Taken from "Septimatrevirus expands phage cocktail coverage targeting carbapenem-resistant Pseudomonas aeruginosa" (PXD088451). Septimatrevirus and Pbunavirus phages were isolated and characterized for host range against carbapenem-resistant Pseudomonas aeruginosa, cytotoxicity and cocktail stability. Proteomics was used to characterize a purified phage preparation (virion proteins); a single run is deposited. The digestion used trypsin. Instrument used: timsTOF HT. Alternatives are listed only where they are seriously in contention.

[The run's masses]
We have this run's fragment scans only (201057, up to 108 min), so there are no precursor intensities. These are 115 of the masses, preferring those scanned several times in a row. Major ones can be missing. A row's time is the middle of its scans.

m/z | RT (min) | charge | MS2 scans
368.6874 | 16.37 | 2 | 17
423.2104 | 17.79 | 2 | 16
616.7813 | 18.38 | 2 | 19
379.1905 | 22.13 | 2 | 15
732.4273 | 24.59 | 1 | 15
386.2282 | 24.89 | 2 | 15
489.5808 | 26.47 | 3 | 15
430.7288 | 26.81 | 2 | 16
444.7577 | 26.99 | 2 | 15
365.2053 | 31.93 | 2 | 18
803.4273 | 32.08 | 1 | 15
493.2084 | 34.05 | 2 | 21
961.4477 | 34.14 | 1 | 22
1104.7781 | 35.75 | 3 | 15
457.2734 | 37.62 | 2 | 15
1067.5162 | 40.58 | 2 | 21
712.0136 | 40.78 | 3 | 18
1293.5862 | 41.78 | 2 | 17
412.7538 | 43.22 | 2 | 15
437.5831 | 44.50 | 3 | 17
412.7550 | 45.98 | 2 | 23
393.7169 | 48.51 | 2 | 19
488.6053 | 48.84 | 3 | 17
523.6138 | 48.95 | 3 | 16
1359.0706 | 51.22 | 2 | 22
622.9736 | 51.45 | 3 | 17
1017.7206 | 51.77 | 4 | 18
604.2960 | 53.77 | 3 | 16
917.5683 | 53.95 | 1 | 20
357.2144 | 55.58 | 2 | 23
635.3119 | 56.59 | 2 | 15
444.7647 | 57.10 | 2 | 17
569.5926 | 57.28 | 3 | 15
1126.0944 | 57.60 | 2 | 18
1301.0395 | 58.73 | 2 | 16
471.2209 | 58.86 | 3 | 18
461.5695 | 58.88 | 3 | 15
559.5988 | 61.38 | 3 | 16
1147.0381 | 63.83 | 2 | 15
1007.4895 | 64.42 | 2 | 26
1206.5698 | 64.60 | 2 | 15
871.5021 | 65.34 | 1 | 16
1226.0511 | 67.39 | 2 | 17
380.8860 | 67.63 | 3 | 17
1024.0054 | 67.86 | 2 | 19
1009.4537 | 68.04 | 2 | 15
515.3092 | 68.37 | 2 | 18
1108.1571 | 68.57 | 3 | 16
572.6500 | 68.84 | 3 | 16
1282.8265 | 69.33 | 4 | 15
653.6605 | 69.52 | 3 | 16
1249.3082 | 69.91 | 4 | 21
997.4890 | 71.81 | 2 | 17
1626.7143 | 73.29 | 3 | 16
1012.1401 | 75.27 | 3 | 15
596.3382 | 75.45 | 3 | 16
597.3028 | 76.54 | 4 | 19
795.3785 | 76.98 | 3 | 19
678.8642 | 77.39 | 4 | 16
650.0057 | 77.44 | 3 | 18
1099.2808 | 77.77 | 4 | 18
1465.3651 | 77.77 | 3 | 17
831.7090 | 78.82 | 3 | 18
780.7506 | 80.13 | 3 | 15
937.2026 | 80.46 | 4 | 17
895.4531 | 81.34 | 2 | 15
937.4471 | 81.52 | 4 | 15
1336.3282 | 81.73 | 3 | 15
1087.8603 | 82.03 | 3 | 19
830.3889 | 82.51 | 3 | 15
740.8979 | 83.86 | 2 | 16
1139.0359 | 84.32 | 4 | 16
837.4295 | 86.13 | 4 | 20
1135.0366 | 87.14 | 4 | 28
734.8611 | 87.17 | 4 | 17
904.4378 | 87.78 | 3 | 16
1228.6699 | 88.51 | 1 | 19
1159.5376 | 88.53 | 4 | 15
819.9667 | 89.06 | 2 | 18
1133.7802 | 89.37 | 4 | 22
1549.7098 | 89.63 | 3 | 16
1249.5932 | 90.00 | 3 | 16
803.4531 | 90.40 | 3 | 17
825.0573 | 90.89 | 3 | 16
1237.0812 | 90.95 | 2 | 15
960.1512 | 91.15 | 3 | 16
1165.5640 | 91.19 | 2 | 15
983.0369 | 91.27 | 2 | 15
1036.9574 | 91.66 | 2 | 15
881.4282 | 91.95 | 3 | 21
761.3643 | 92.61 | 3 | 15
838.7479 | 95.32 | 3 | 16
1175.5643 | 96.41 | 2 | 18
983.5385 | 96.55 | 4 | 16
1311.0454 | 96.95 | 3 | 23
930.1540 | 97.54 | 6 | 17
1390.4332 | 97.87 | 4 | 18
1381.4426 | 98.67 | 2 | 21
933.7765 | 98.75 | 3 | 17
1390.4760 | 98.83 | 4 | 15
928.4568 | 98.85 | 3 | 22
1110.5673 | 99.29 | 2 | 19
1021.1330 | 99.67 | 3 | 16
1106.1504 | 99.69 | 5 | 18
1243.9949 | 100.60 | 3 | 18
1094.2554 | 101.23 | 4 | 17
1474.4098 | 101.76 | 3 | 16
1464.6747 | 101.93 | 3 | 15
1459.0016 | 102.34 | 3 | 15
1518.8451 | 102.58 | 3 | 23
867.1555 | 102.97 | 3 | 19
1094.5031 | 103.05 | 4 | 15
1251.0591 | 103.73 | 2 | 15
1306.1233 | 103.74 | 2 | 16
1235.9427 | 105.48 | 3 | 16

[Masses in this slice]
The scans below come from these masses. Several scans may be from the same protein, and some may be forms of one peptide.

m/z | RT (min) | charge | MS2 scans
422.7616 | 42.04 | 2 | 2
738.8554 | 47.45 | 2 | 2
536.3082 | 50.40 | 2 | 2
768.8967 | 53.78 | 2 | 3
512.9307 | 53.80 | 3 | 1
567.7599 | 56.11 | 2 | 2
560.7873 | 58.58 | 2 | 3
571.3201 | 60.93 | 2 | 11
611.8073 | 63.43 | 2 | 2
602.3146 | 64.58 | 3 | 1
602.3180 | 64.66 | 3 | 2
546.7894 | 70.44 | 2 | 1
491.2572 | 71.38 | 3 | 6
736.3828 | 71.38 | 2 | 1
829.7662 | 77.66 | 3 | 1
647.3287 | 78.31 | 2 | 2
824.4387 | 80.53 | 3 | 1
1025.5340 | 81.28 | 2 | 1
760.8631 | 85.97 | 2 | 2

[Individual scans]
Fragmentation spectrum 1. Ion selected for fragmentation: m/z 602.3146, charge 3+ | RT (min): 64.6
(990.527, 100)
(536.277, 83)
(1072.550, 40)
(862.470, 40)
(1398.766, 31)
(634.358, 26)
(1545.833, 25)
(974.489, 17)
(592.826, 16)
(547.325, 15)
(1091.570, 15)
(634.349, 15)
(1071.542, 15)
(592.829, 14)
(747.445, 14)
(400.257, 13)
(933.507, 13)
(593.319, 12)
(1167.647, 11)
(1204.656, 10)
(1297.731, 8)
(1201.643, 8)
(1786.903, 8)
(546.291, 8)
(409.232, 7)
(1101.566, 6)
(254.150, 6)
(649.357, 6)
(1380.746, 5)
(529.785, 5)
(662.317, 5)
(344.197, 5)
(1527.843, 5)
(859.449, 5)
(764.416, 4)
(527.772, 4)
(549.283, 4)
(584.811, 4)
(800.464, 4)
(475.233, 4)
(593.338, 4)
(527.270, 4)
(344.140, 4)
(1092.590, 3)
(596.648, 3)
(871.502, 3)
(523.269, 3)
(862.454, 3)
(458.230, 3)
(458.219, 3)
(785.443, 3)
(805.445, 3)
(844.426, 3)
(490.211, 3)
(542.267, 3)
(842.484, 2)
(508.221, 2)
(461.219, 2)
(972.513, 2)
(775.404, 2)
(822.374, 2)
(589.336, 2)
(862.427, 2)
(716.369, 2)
Call: GAMFTLLPGGSHLNPHR (high, 99%)
Interpreted peaks:
409.232 y3
523.269 y4
974.489 y9
1071.542 y10
536.277 y10^2
592.826 y11^2
1297.731 y12
649.357 y12^2
1398.766 y13
1545.833 y14
508.221 b5
527.270 y10-H2O^2
527.772 y10-NH3^2
1380.746 y13-H2O
1527.843 y14-H2O
764.416 y14-H2O^2
490.211 b5-H2O
716.369 b7-H2O
596.648 precursor-NH3^3
549.283 int PGGSHL
Further peaks fit a co-eluting peptide: LTGADLSFGPVK, 2+, precursor 602.83. Ions: y4 400.257, y5 547.325, y6 634.358, y7 747.445, b9 862.427, y8 862.470, y9 933.507, y10 990.527, y11 1091.570

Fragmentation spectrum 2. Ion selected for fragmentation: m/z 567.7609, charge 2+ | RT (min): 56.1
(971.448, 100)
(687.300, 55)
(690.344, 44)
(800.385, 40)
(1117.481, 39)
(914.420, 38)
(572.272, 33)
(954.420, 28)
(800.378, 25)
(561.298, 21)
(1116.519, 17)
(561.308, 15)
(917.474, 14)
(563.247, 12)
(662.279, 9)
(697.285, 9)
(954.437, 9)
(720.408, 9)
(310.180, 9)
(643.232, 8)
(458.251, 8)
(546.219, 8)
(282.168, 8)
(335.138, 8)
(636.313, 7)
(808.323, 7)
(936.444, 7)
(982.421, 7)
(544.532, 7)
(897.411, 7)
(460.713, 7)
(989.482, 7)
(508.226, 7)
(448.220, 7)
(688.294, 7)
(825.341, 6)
Call: YGNLDDFYK (high, 99%)
Interpreted peaks:
310.180 y2
572.272 y4
687.300 y5
800.385 y6
914.420 y7
971.448 y8
335.138 b3
448.220 b4
563.247 b5
825.341 b7
954.420 y8-NH3
546.219 b5-NH3
808.323 b7-NH3

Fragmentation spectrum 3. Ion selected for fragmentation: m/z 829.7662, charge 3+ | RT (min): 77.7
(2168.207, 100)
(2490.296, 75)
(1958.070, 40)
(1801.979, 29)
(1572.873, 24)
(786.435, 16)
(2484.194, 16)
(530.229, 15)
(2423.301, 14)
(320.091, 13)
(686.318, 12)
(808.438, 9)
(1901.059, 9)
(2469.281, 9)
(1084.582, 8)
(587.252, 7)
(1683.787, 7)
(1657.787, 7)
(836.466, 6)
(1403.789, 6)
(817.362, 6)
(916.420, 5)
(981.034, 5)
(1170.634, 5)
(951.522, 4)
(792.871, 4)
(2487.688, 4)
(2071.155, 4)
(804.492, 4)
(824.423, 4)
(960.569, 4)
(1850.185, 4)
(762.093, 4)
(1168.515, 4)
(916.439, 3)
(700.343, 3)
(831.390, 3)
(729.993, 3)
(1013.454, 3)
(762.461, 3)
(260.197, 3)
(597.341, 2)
Call: M[+15.9949]GDPLGVMVPAKGEEGVSTLSGVIK (high, 99%)
Interpreted peaks:
260.197 y2
804.492 y8
960.569 y10
1403.789 y14
786.435 y16^2
1801.979 y18
1901.059 y19
1958.070 y20
2071.155 y21
2168.207 y22
1170.634 y24^2
320.091 b3
530.229 b5
587.252 b6
686.318 b7
817.362 b8
916.420 b9
792.871 b16^2
1683.787 b17
808.438 precursor-CH4SO^3
597.341 int PLGVMV

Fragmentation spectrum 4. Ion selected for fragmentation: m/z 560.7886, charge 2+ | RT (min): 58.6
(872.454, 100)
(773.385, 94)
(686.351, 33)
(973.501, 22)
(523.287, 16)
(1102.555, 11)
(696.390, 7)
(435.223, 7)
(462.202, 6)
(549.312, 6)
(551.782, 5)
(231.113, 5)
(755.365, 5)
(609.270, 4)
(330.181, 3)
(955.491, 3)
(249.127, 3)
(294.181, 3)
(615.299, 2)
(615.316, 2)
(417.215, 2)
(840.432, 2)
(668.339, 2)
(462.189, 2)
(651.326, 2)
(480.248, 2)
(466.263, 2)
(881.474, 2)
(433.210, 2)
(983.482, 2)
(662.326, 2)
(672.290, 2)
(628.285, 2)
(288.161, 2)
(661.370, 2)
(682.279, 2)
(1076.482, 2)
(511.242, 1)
Call: FTVSYGTAFK (high, 99%)
Interpreted peaks:
294.181 y2
466.263 y4
523.287 y5
686.351 y6
773.385 y7
872.454 y8
973.501 y9
249.127 b2
435.223 b4
668.339 y6-H2O
755.365 y7-H2O
955.491 y9-H2O
231.113 b2-H2O
330.181 b3-H2O
417.215 b4-H2O
551.782 precursor-H2O^2

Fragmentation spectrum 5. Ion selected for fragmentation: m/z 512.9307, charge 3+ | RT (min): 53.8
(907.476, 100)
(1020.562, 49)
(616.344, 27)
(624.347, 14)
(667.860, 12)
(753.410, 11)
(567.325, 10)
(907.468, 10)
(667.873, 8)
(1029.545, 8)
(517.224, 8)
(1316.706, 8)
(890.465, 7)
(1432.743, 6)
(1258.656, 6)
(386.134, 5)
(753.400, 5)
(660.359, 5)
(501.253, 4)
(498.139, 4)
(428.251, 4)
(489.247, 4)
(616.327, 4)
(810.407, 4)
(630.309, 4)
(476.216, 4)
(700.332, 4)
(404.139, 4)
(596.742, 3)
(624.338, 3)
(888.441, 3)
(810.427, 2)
Call: DSSNLLPGHGGVLDR (high, 99%)
Interpreted peaks:
616.344 y6
753.400 y7
810.427 y8
907.476 y9
1020.562 y10
567.325 y11^2
624.347 y12^2
667.860 y13^2
404.139 b4
517.224 b5
630.309 b6
890.465 y9-NH3
1316.706 y13-H2O
386.134 b4-H2O
428.251 int SNLL

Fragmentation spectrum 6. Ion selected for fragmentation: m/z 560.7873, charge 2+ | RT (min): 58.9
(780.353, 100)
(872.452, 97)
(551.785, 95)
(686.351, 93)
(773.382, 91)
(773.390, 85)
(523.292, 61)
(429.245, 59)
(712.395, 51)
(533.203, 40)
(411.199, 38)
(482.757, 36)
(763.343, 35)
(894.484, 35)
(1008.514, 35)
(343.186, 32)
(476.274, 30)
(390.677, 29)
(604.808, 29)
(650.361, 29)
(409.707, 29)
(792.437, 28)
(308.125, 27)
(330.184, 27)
The same precursor as scan 4 and at about the same time. The peaks in common include scan 4's y5, y6, y7 and y8.
Call: FTVSYGTAFK (fairly high, 90%)
Interpreted peaks:
523.292 y5
686.351 y6
773.382 y7
872.452 y8
330.184 b3-H2O
551.785 precursor-H2O^2
308.125 int SYG

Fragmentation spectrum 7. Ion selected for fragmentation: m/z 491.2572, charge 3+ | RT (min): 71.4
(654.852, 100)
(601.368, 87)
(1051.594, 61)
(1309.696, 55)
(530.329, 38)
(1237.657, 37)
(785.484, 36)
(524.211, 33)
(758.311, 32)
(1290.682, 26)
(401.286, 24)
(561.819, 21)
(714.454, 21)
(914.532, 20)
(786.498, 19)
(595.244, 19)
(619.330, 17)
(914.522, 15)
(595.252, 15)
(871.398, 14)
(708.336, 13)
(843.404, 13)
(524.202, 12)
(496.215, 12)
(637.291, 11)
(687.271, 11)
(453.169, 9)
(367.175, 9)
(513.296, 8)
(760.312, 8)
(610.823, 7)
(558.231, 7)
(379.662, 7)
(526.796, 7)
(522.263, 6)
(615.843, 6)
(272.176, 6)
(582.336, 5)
Call: YADAHEAIAELLR (high, 99%)
Interpreted peaks:
401.286 y3
530.329 y4
601.368 y5
714.454 y6
785.484 y7
914.532 y8
1051.594 y9
561.819 y10^2
1237.657 y11
619.330 y11^2
654.852 y12^2
558.231 b5
687.271 b6
758.311 b7
379.662 b7^2
871.398 b8
513.296 y4-NH3
610.823 y11-NH3^2
1290.682 y12-H2O
843.404 a8

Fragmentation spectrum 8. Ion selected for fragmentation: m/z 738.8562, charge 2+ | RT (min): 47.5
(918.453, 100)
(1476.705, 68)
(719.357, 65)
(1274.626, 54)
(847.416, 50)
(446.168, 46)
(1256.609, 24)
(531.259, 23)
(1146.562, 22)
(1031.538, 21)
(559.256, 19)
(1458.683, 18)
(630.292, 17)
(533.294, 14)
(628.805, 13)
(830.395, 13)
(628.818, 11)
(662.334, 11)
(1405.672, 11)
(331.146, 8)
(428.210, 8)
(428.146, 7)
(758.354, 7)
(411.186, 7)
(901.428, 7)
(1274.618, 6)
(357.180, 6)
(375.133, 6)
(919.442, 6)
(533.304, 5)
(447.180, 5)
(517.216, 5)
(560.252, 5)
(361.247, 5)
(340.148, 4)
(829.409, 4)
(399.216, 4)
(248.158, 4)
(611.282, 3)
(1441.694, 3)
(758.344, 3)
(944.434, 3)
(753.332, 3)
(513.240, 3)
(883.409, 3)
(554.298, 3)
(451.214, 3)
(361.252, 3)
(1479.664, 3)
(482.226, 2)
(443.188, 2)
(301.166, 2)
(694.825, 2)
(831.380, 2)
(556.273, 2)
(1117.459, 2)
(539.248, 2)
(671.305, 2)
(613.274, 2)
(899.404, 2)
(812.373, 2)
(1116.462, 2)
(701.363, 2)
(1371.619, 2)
Call: AMQDIAQGEGDLTK (high, 99%)
Interpreted peaks:
248.158 y2
361.247 y3
533.294 y5
662.334 y6
719.357 y7
847.416 y8
918.453 y9
1031.538 y10
1146.562 y11
1274.626 y12
1405.672 y13
331.146 b3
446.168 b4
559.256 b5
630.292 b6
758.354 b7
1116.462 b11
829.409 y8-H2O
830.395 y8-NH3
901.428 y9-NH3
451.214 y9-NH3^2
1256.609 y12-H2O
628.805 y12-H2O^2
694.825 y13-NH3^2
613.274 b6-NH3
531.259 a5
1476.705 precursor
357.180 int QDI
375.133 int MQD
1117.459 b11+i

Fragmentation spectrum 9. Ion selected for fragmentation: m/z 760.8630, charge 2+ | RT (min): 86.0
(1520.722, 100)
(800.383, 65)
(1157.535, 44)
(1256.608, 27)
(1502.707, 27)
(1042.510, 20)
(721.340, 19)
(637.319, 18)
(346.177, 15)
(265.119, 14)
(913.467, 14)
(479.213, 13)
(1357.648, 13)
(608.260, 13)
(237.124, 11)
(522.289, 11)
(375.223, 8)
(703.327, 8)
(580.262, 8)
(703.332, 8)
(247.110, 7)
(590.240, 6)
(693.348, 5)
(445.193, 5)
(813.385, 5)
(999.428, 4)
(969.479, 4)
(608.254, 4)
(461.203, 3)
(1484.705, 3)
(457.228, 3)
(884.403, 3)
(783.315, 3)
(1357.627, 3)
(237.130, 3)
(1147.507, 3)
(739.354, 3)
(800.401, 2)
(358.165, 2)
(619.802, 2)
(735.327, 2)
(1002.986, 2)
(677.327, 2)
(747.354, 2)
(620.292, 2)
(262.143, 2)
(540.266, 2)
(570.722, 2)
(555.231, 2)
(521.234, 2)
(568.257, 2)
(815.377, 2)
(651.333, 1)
Call: YTVDEIYDFLDK (high, 99%)
Interpreted peaks:
262.143 y2
375.223 y3
522.289 y4
637.319 y5
800.383 y6
913.467 y7
1042.510 y8
1157.535 y9
1256.608 y10
1357.648 y11
265.119 b2
479.213 b4
608.254 b5
721.340 b6
884.403 b7
999.428 b8
620.292 y5-NH3
619.802 y10-H2O^2
247.110 b2-H2O
346.177 b3-H2O
461.203 b4-H2O
590.240 b5-H2O
703.327 b6-H2O
237.124 a2
580.262 a5
693.348 a6
1520.722 precursor
445.193 int TVDE
457.228 int VDEI

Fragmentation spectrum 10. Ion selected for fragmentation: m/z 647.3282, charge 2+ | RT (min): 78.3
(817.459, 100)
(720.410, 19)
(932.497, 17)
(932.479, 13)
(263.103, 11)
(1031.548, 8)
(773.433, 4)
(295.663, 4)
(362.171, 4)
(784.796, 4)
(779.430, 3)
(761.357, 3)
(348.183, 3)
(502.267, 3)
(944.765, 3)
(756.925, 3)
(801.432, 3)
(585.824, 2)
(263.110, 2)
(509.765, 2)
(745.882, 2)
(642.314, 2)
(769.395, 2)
Call: DFVDPPTSLFR (fairly high, 90%)
Interpreted peaks:
720.410 y6
817.459 y7
932.479 y8
1031.548 y9
263.103 b2
362.171 b3

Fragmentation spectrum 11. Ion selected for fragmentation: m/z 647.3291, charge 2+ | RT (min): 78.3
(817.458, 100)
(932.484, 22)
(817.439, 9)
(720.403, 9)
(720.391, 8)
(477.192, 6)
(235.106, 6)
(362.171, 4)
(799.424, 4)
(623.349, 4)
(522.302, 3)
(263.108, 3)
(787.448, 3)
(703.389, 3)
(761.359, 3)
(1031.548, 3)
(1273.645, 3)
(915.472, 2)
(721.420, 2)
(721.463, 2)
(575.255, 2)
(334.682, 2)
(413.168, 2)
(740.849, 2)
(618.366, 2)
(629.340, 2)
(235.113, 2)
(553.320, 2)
The same precursor as scan 10 and at about the same time. The peaks in common include scan 10's b3, y6, y7, y8 and y9.
Call: DFVDPPTSLFR (high, 99%)
Interpreted peaks:
522.302 y4
623.349 y5
720.403 y6
817.458 y7
932.484 y8
1031.548 y9
362.171 b3
477.192 b4
235.106 a2

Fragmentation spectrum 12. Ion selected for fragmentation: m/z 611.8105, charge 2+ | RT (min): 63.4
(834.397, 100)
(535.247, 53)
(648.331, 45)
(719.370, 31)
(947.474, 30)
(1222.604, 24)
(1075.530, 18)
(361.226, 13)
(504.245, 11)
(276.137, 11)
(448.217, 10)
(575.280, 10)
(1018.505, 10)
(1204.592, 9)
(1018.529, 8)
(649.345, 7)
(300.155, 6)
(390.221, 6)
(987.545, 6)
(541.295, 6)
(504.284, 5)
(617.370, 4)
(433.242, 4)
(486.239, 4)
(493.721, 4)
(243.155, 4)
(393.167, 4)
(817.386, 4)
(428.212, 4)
Call: FGALDALSDSAR (high, 99%)
Interpreted peaks:
448.217 y4
535.247 y5
648.331 y6
719.370 y7
834.397 y8
947.474 y9
1018.505 y10
1075.530 y11
276.137 b3
504.245 b5
575.280 b6
486.239 b5-H2O
1222.604 precursor
300.155 int ALD

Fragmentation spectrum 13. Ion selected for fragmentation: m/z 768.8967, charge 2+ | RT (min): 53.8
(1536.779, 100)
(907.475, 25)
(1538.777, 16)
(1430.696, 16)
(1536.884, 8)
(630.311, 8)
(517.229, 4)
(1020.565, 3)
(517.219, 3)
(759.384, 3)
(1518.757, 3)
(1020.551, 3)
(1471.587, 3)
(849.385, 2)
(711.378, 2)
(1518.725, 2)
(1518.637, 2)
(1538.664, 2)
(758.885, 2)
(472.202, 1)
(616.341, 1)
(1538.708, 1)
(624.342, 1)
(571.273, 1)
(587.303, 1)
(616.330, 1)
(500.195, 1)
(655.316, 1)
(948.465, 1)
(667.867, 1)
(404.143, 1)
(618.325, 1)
Same neutral mass as scan 5, in a different charge state and at about the same time. Recurring here: scan 5's b4, b5, b6, y6, y9, y10, y12^2 and y13^2.
Call: DSSNLLPGHGGVLDR (high, 99%)
Interpreted peaks:
616.341 y6
907.475 y9
1020.565 y10
624.342 y12^2
667.867 y13^2
711.378 y14^2
404.143 b4
517.229 b5
630.311 b6
500.195 b5-NH3
1536.779 precursor

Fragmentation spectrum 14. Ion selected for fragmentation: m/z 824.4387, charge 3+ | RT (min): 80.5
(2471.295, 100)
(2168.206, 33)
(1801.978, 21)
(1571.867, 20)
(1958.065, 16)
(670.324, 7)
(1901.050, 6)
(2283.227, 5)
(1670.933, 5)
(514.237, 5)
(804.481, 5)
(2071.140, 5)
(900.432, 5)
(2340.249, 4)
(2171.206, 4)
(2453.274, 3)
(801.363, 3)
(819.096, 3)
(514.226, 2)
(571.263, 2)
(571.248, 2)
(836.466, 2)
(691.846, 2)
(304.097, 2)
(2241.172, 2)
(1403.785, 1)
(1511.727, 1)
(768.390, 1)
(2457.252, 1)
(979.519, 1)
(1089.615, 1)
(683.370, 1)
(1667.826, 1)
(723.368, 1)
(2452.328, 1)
Relative to scan 3, this peptide measures about 15.98 Da lighter. Recurring here: that scan's y8, y14, y18, y19, y20, y21 and y22. Shifted by that mass: that scan's b5 to 514.237, b7 to 670.324, b8 to 801.363, b9 to 900.432, b17 to 1667.826.
Call: MGDPLGVMVPAKGEEGVSTLSGVIK (high, 99%)
Interpreted peaks:
804.481 y8
1089.615 y11
1403.785 y14
1571.867 y16
1670.933 y17
1801.978 y18
1901.050 y19
1958.065 y20
2071.140 y21
2168.206 y22
2283.227 y23
2340.249 y24
304.097 b3
514.237 b5
670.324 b7
801.363 b8
900.432 b9
691.846 b14^2
1511.727 b15
1667.826 b17
2471.295 precursor

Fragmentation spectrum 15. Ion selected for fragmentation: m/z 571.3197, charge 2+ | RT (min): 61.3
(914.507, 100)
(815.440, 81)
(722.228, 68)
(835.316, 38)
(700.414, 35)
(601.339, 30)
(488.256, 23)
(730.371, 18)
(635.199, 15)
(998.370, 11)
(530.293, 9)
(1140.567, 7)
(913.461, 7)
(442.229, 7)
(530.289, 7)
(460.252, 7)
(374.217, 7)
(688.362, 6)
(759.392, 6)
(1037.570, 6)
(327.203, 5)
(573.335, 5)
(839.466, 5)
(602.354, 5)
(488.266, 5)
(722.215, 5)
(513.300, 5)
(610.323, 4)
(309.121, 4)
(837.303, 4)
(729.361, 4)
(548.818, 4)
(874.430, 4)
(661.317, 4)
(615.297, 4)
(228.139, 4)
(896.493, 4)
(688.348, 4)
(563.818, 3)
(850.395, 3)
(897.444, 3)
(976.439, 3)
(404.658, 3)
Call: NIVDVLNAQR (high, 99%)
Interpreted peaks:
374.217 y3
488.256 y4
601.339 y5
700.414 y6
815.440 y7
914.507 y8
228.139 b2
327.203 b3
442.229 b4
839.466 b8
896.493 y8-H2O

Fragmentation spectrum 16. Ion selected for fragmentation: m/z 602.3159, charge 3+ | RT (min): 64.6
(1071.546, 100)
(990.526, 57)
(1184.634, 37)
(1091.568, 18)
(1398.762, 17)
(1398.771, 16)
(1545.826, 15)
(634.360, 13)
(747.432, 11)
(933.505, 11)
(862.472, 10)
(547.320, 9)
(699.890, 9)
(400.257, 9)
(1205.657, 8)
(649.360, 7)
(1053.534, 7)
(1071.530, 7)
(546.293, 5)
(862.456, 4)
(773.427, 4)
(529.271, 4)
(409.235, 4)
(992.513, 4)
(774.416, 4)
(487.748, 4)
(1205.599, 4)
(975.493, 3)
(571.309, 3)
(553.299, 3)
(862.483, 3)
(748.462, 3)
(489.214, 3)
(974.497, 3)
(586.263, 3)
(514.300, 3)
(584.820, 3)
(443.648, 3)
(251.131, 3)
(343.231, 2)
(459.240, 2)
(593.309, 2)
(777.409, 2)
Same precursor as scan 1 and at about the same time. The peaks in common include scan 1's y3, y9, y10, y12^2, y13 and y14.
Call: GAMFTLLPGGSHLNPHR (high, 99%)
Interpreted peaks:
409.235 y3
773.427 y6
459.240 y8^2
974.497 y9
487.748 y9^2
1071.546 y10
1184.634 y11
649.360 y12^2
1398.762 y13
699.890 y13^2
1545.826 y14
1053.534 y10-H2O
975.493 y9+i
Further peaks fit a co-eluting peptide: LTGADLSFGPVK, 2+, precursor 602.83. Ions: y4 400.257, b6 571.309, y6 634.360, y8 862.472, y9 933.505, y10 990.526, y11 1091.568

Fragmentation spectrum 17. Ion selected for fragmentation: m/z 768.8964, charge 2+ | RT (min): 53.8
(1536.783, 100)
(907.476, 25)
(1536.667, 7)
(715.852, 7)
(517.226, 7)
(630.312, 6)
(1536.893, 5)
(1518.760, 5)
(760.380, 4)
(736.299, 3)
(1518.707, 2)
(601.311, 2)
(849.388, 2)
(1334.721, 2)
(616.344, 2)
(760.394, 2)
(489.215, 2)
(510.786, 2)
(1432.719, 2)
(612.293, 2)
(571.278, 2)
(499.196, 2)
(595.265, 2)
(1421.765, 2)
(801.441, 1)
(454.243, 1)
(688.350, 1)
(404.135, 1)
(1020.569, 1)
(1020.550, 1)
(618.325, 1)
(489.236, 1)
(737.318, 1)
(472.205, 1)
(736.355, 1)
Same precursor as scan 13 and at about the same time. Shared peaks include scan 13's b5, b6, y6, y9 and y10.
Call: DSSNLLPGHGGVLDR (fairly high, 90%)
Interpreted peaks:
616.344 y6
907.476 y9
454.243 y9^2
1020.550 y10
510.786 y10^2
1334.721 y13
1421.765 y14
517.226 b5
630.312 b6
612.293 b6-H2O
489.236 a5
760.380 precursor-NH3^2
1536.783 precursor

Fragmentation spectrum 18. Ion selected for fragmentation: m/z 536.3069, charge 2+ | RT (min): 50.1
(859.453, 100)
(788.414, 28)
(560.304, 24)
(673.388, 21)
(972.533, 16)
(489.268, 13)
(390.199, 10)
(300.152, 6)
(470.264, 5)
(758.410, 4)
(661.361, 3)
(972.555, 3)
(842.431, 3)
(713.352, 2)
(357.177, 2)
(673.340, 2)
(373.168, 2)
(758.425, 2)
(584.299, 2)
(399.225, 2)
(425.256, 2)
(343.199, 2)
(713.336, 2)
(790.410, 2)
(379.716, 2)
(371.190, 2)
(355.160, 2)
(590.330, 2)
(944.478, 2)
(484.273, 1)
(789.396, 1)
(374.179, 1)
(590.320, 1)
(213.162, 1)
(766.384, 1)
Call: VLADLAVNEK (high, 99%)
Interpreted peaks:
390.199 y3
489.268 y4
560.304 y5
673.388 y6
788.414 y7
859.453 y8
972.533 y9
213.162 b2
399.225 b4
373.168 y3-NH3
842.431 y8-NH3
371.190 int ADLA

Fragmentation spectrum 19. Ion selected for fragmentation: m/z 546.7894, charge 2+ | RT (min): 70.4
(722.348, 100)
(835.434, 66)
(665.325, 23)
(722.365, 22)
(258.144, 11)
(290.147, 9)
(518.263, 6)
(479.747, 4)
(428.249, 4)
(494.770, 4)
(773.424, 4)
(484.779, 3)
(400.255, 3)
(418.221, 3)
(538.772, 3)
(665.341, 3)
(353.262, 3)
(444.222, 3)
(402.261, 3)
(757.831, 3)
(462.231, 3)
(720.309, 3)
Call: SGIIGFIDDR (high, 99%)
Interpreted peaks:
290.147 y2
518.263 y4
665.325 y5
722.348 y6
835.434 y7
418.221 y7^2
258.144 b3
428.249 b5
400.255 a5

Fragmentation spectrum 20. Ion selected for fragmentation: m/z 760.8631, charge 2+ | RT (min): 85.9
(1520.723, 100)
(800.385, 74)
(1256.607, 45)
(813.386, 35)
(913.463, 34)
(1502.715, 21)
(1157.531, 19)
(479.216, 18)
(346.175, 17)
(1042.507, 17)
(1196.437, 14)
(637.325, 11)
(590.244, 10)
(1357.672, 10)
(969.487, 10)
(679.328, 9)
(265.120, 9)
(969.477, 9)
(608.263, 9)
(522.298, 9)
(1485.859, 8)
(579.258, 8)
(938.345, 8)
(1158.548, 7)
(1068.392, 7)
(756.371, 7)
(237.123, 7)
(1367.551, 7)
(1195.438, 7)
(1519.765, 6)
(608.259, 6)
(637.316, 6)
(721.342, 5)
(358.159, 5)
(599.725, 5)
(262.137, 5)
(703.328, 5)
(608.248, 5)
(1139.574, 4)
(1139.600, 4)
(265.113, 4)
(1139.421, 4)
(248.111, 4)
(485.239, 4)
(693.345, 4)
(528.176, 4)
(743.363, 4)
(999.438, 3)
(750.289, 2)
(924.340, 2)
Same precursor as scan 9 and at about the same time. Recurring here: scan 9's y4, y5, y6, y7, y8, y9, y10 and y11.
Call: YTVDEIYDFLDK (high, 99%)
Interpreted peaks:
262.137 y2
522.298 y4
637.316 y5
800.385 y6
913.463 y7
1042.507 y8
1157.531 y9
1256.607 y10
1357.672 y11
679.328 y11^2
265.120 b2
479.216 b4
608.259 b5
721.342 b6
999.438 b8
346.175 b3-H2O
590.244 b5-H2O
703.328 b6-H2O
237.123 a2
693.345 a6
1520.723 precursor
358.159 int DEI

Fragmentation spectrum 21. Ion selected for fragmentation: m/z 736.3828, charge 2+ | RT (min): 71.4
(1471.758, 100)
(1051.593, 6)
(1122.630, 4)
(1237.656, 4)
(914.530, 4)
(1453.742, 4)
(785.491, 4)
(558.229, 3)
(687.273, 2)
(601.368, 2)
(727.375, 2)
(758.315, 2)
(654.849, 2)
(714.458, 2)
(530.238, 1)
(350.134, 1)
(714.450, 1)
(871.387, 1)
Same neutral mass as scan 7, in a different charge state and at about the same time. The peaks in common include scan 7's b8, y5, y6, y7, y8, y9, y11 and y12^2.
Call: YADAHEAIAELLR (high, 99%)
Interpreted peaks:
601.368 y5
714.450 y6
785.491 y7
914.530 y8
1051.593 y9
1122.630 y10
1237.656 y11
654.849 y12^2
350.134 b3
558.229 b5
687.273 b6
758.315 b7
871.387 b8
530.238 a5
727.375 precursor-H2O^2
1471.758 precursor

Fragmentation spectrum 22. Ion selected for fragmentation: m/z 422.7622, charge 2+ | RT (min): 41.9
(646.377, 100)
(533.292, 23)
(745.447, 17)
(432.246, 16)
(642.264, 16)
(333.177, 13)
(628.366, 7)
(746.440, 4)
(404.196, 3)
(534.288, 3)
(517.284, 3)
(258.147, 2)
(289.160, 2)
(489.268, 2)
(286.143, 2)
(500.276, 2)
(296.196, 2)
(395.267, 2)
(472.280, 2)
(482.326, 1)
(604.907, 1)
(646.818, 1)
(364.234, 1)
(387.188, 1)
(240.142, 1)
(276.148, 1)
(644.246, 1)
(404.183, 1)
Call: VVLTVGEK (high, 99%)
Interpreted peaks:
333.177 y3
432.246 y4
533.292 y5
646.377 y6
745.447 y7
258.147 y2-H2O
628.366 y6-H2O
395.267 b4-H2O
387.188 int TVGE

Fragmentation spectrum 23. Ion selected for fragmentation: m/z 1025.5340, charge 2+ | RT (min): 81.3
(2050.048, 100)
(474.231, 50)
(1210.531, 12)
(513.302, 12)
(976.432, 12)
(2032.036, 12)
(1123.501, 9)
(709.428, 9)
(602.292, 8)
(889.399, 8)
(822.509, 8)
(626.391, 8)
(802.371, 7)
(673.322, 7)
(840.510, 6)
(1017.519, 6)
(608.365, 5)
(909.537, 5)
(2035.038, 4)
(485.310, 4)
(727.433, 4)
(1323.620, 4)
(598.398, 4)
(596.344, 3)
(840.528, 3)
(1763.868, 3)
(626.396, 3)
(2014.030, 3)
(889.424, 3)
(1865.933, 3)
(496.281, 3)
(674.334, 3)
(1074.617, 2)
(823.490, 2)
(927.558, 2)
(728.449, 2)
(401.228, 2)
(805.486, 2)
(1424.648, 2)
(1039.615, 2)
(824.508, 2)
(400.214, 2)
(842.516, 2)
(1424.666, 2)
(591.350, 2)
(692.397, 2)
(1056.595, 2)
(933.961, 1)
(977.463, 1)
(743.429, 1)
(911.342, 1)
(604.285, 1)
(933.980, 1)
Call: IATNLLTLSFSSEAQPDSR (high, 99%)
Interpreted peaks:
474.231 y4
602.292 y5
673.322 y6
802.371 y7
889.399 y8
976.432 y9
1123.501 y10
1210.531 y11
1323.620 y12
1424.666 y13
1865.933 y17
400.214 b4
513.302 b5
626.391 b6
727.433 b7
840.528 b8
927.558 b9
1074.617 b10
496.281 b5-NH3
709.428 b7-H2O
822.509 b8-H2O
823.490 b8-NH3
909.537 b9-H2O
1056.595 b10-H2O
485.310 a5
2050.048 precursor

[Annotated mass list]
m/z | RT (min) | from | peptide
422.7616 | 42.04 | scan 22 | VVLTVGEK
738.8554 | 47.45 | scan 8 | AMQDIAQGEGDLTK
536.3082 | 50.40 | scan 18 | VLADLAVNEK
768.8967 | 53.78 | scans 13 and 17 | DSSNLLPGHGGVLDR
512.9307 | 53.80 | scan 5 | DSSNLLPGHGGVLDR
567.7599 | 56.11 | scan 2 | YGNLDDFYK
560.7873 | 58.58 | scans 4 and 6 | FTVSYGTAFK
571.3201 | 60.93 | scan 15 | NIVDVLNAQR
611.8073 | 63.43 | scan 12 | FGALDALSDSAR
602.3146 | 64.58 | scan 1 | GAMFTLLPGGSHLNPHR
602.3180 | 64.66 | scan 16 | GAMFTLLPGGSHLNPHR
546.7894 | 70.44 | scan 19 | SGIIGFIDDR
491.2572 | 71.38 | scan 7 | YADAHEAIAELLR
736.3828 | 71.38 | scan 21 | YADAHEAIAELLR
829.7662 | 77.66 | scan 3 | M[+15.9949]GDPLGVMVPAKGEEGVSTLSGVIK
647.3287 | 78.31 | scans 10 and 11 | DFVDPPTSLFR
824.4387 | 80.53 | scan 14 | MGDPLGVMVPAKGEEGVSTLSGVIK
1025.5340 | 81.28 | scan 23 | IATNLLTLSFSSEAQPDSR
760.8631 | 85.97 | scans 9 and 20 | YTVDEIYDFLDK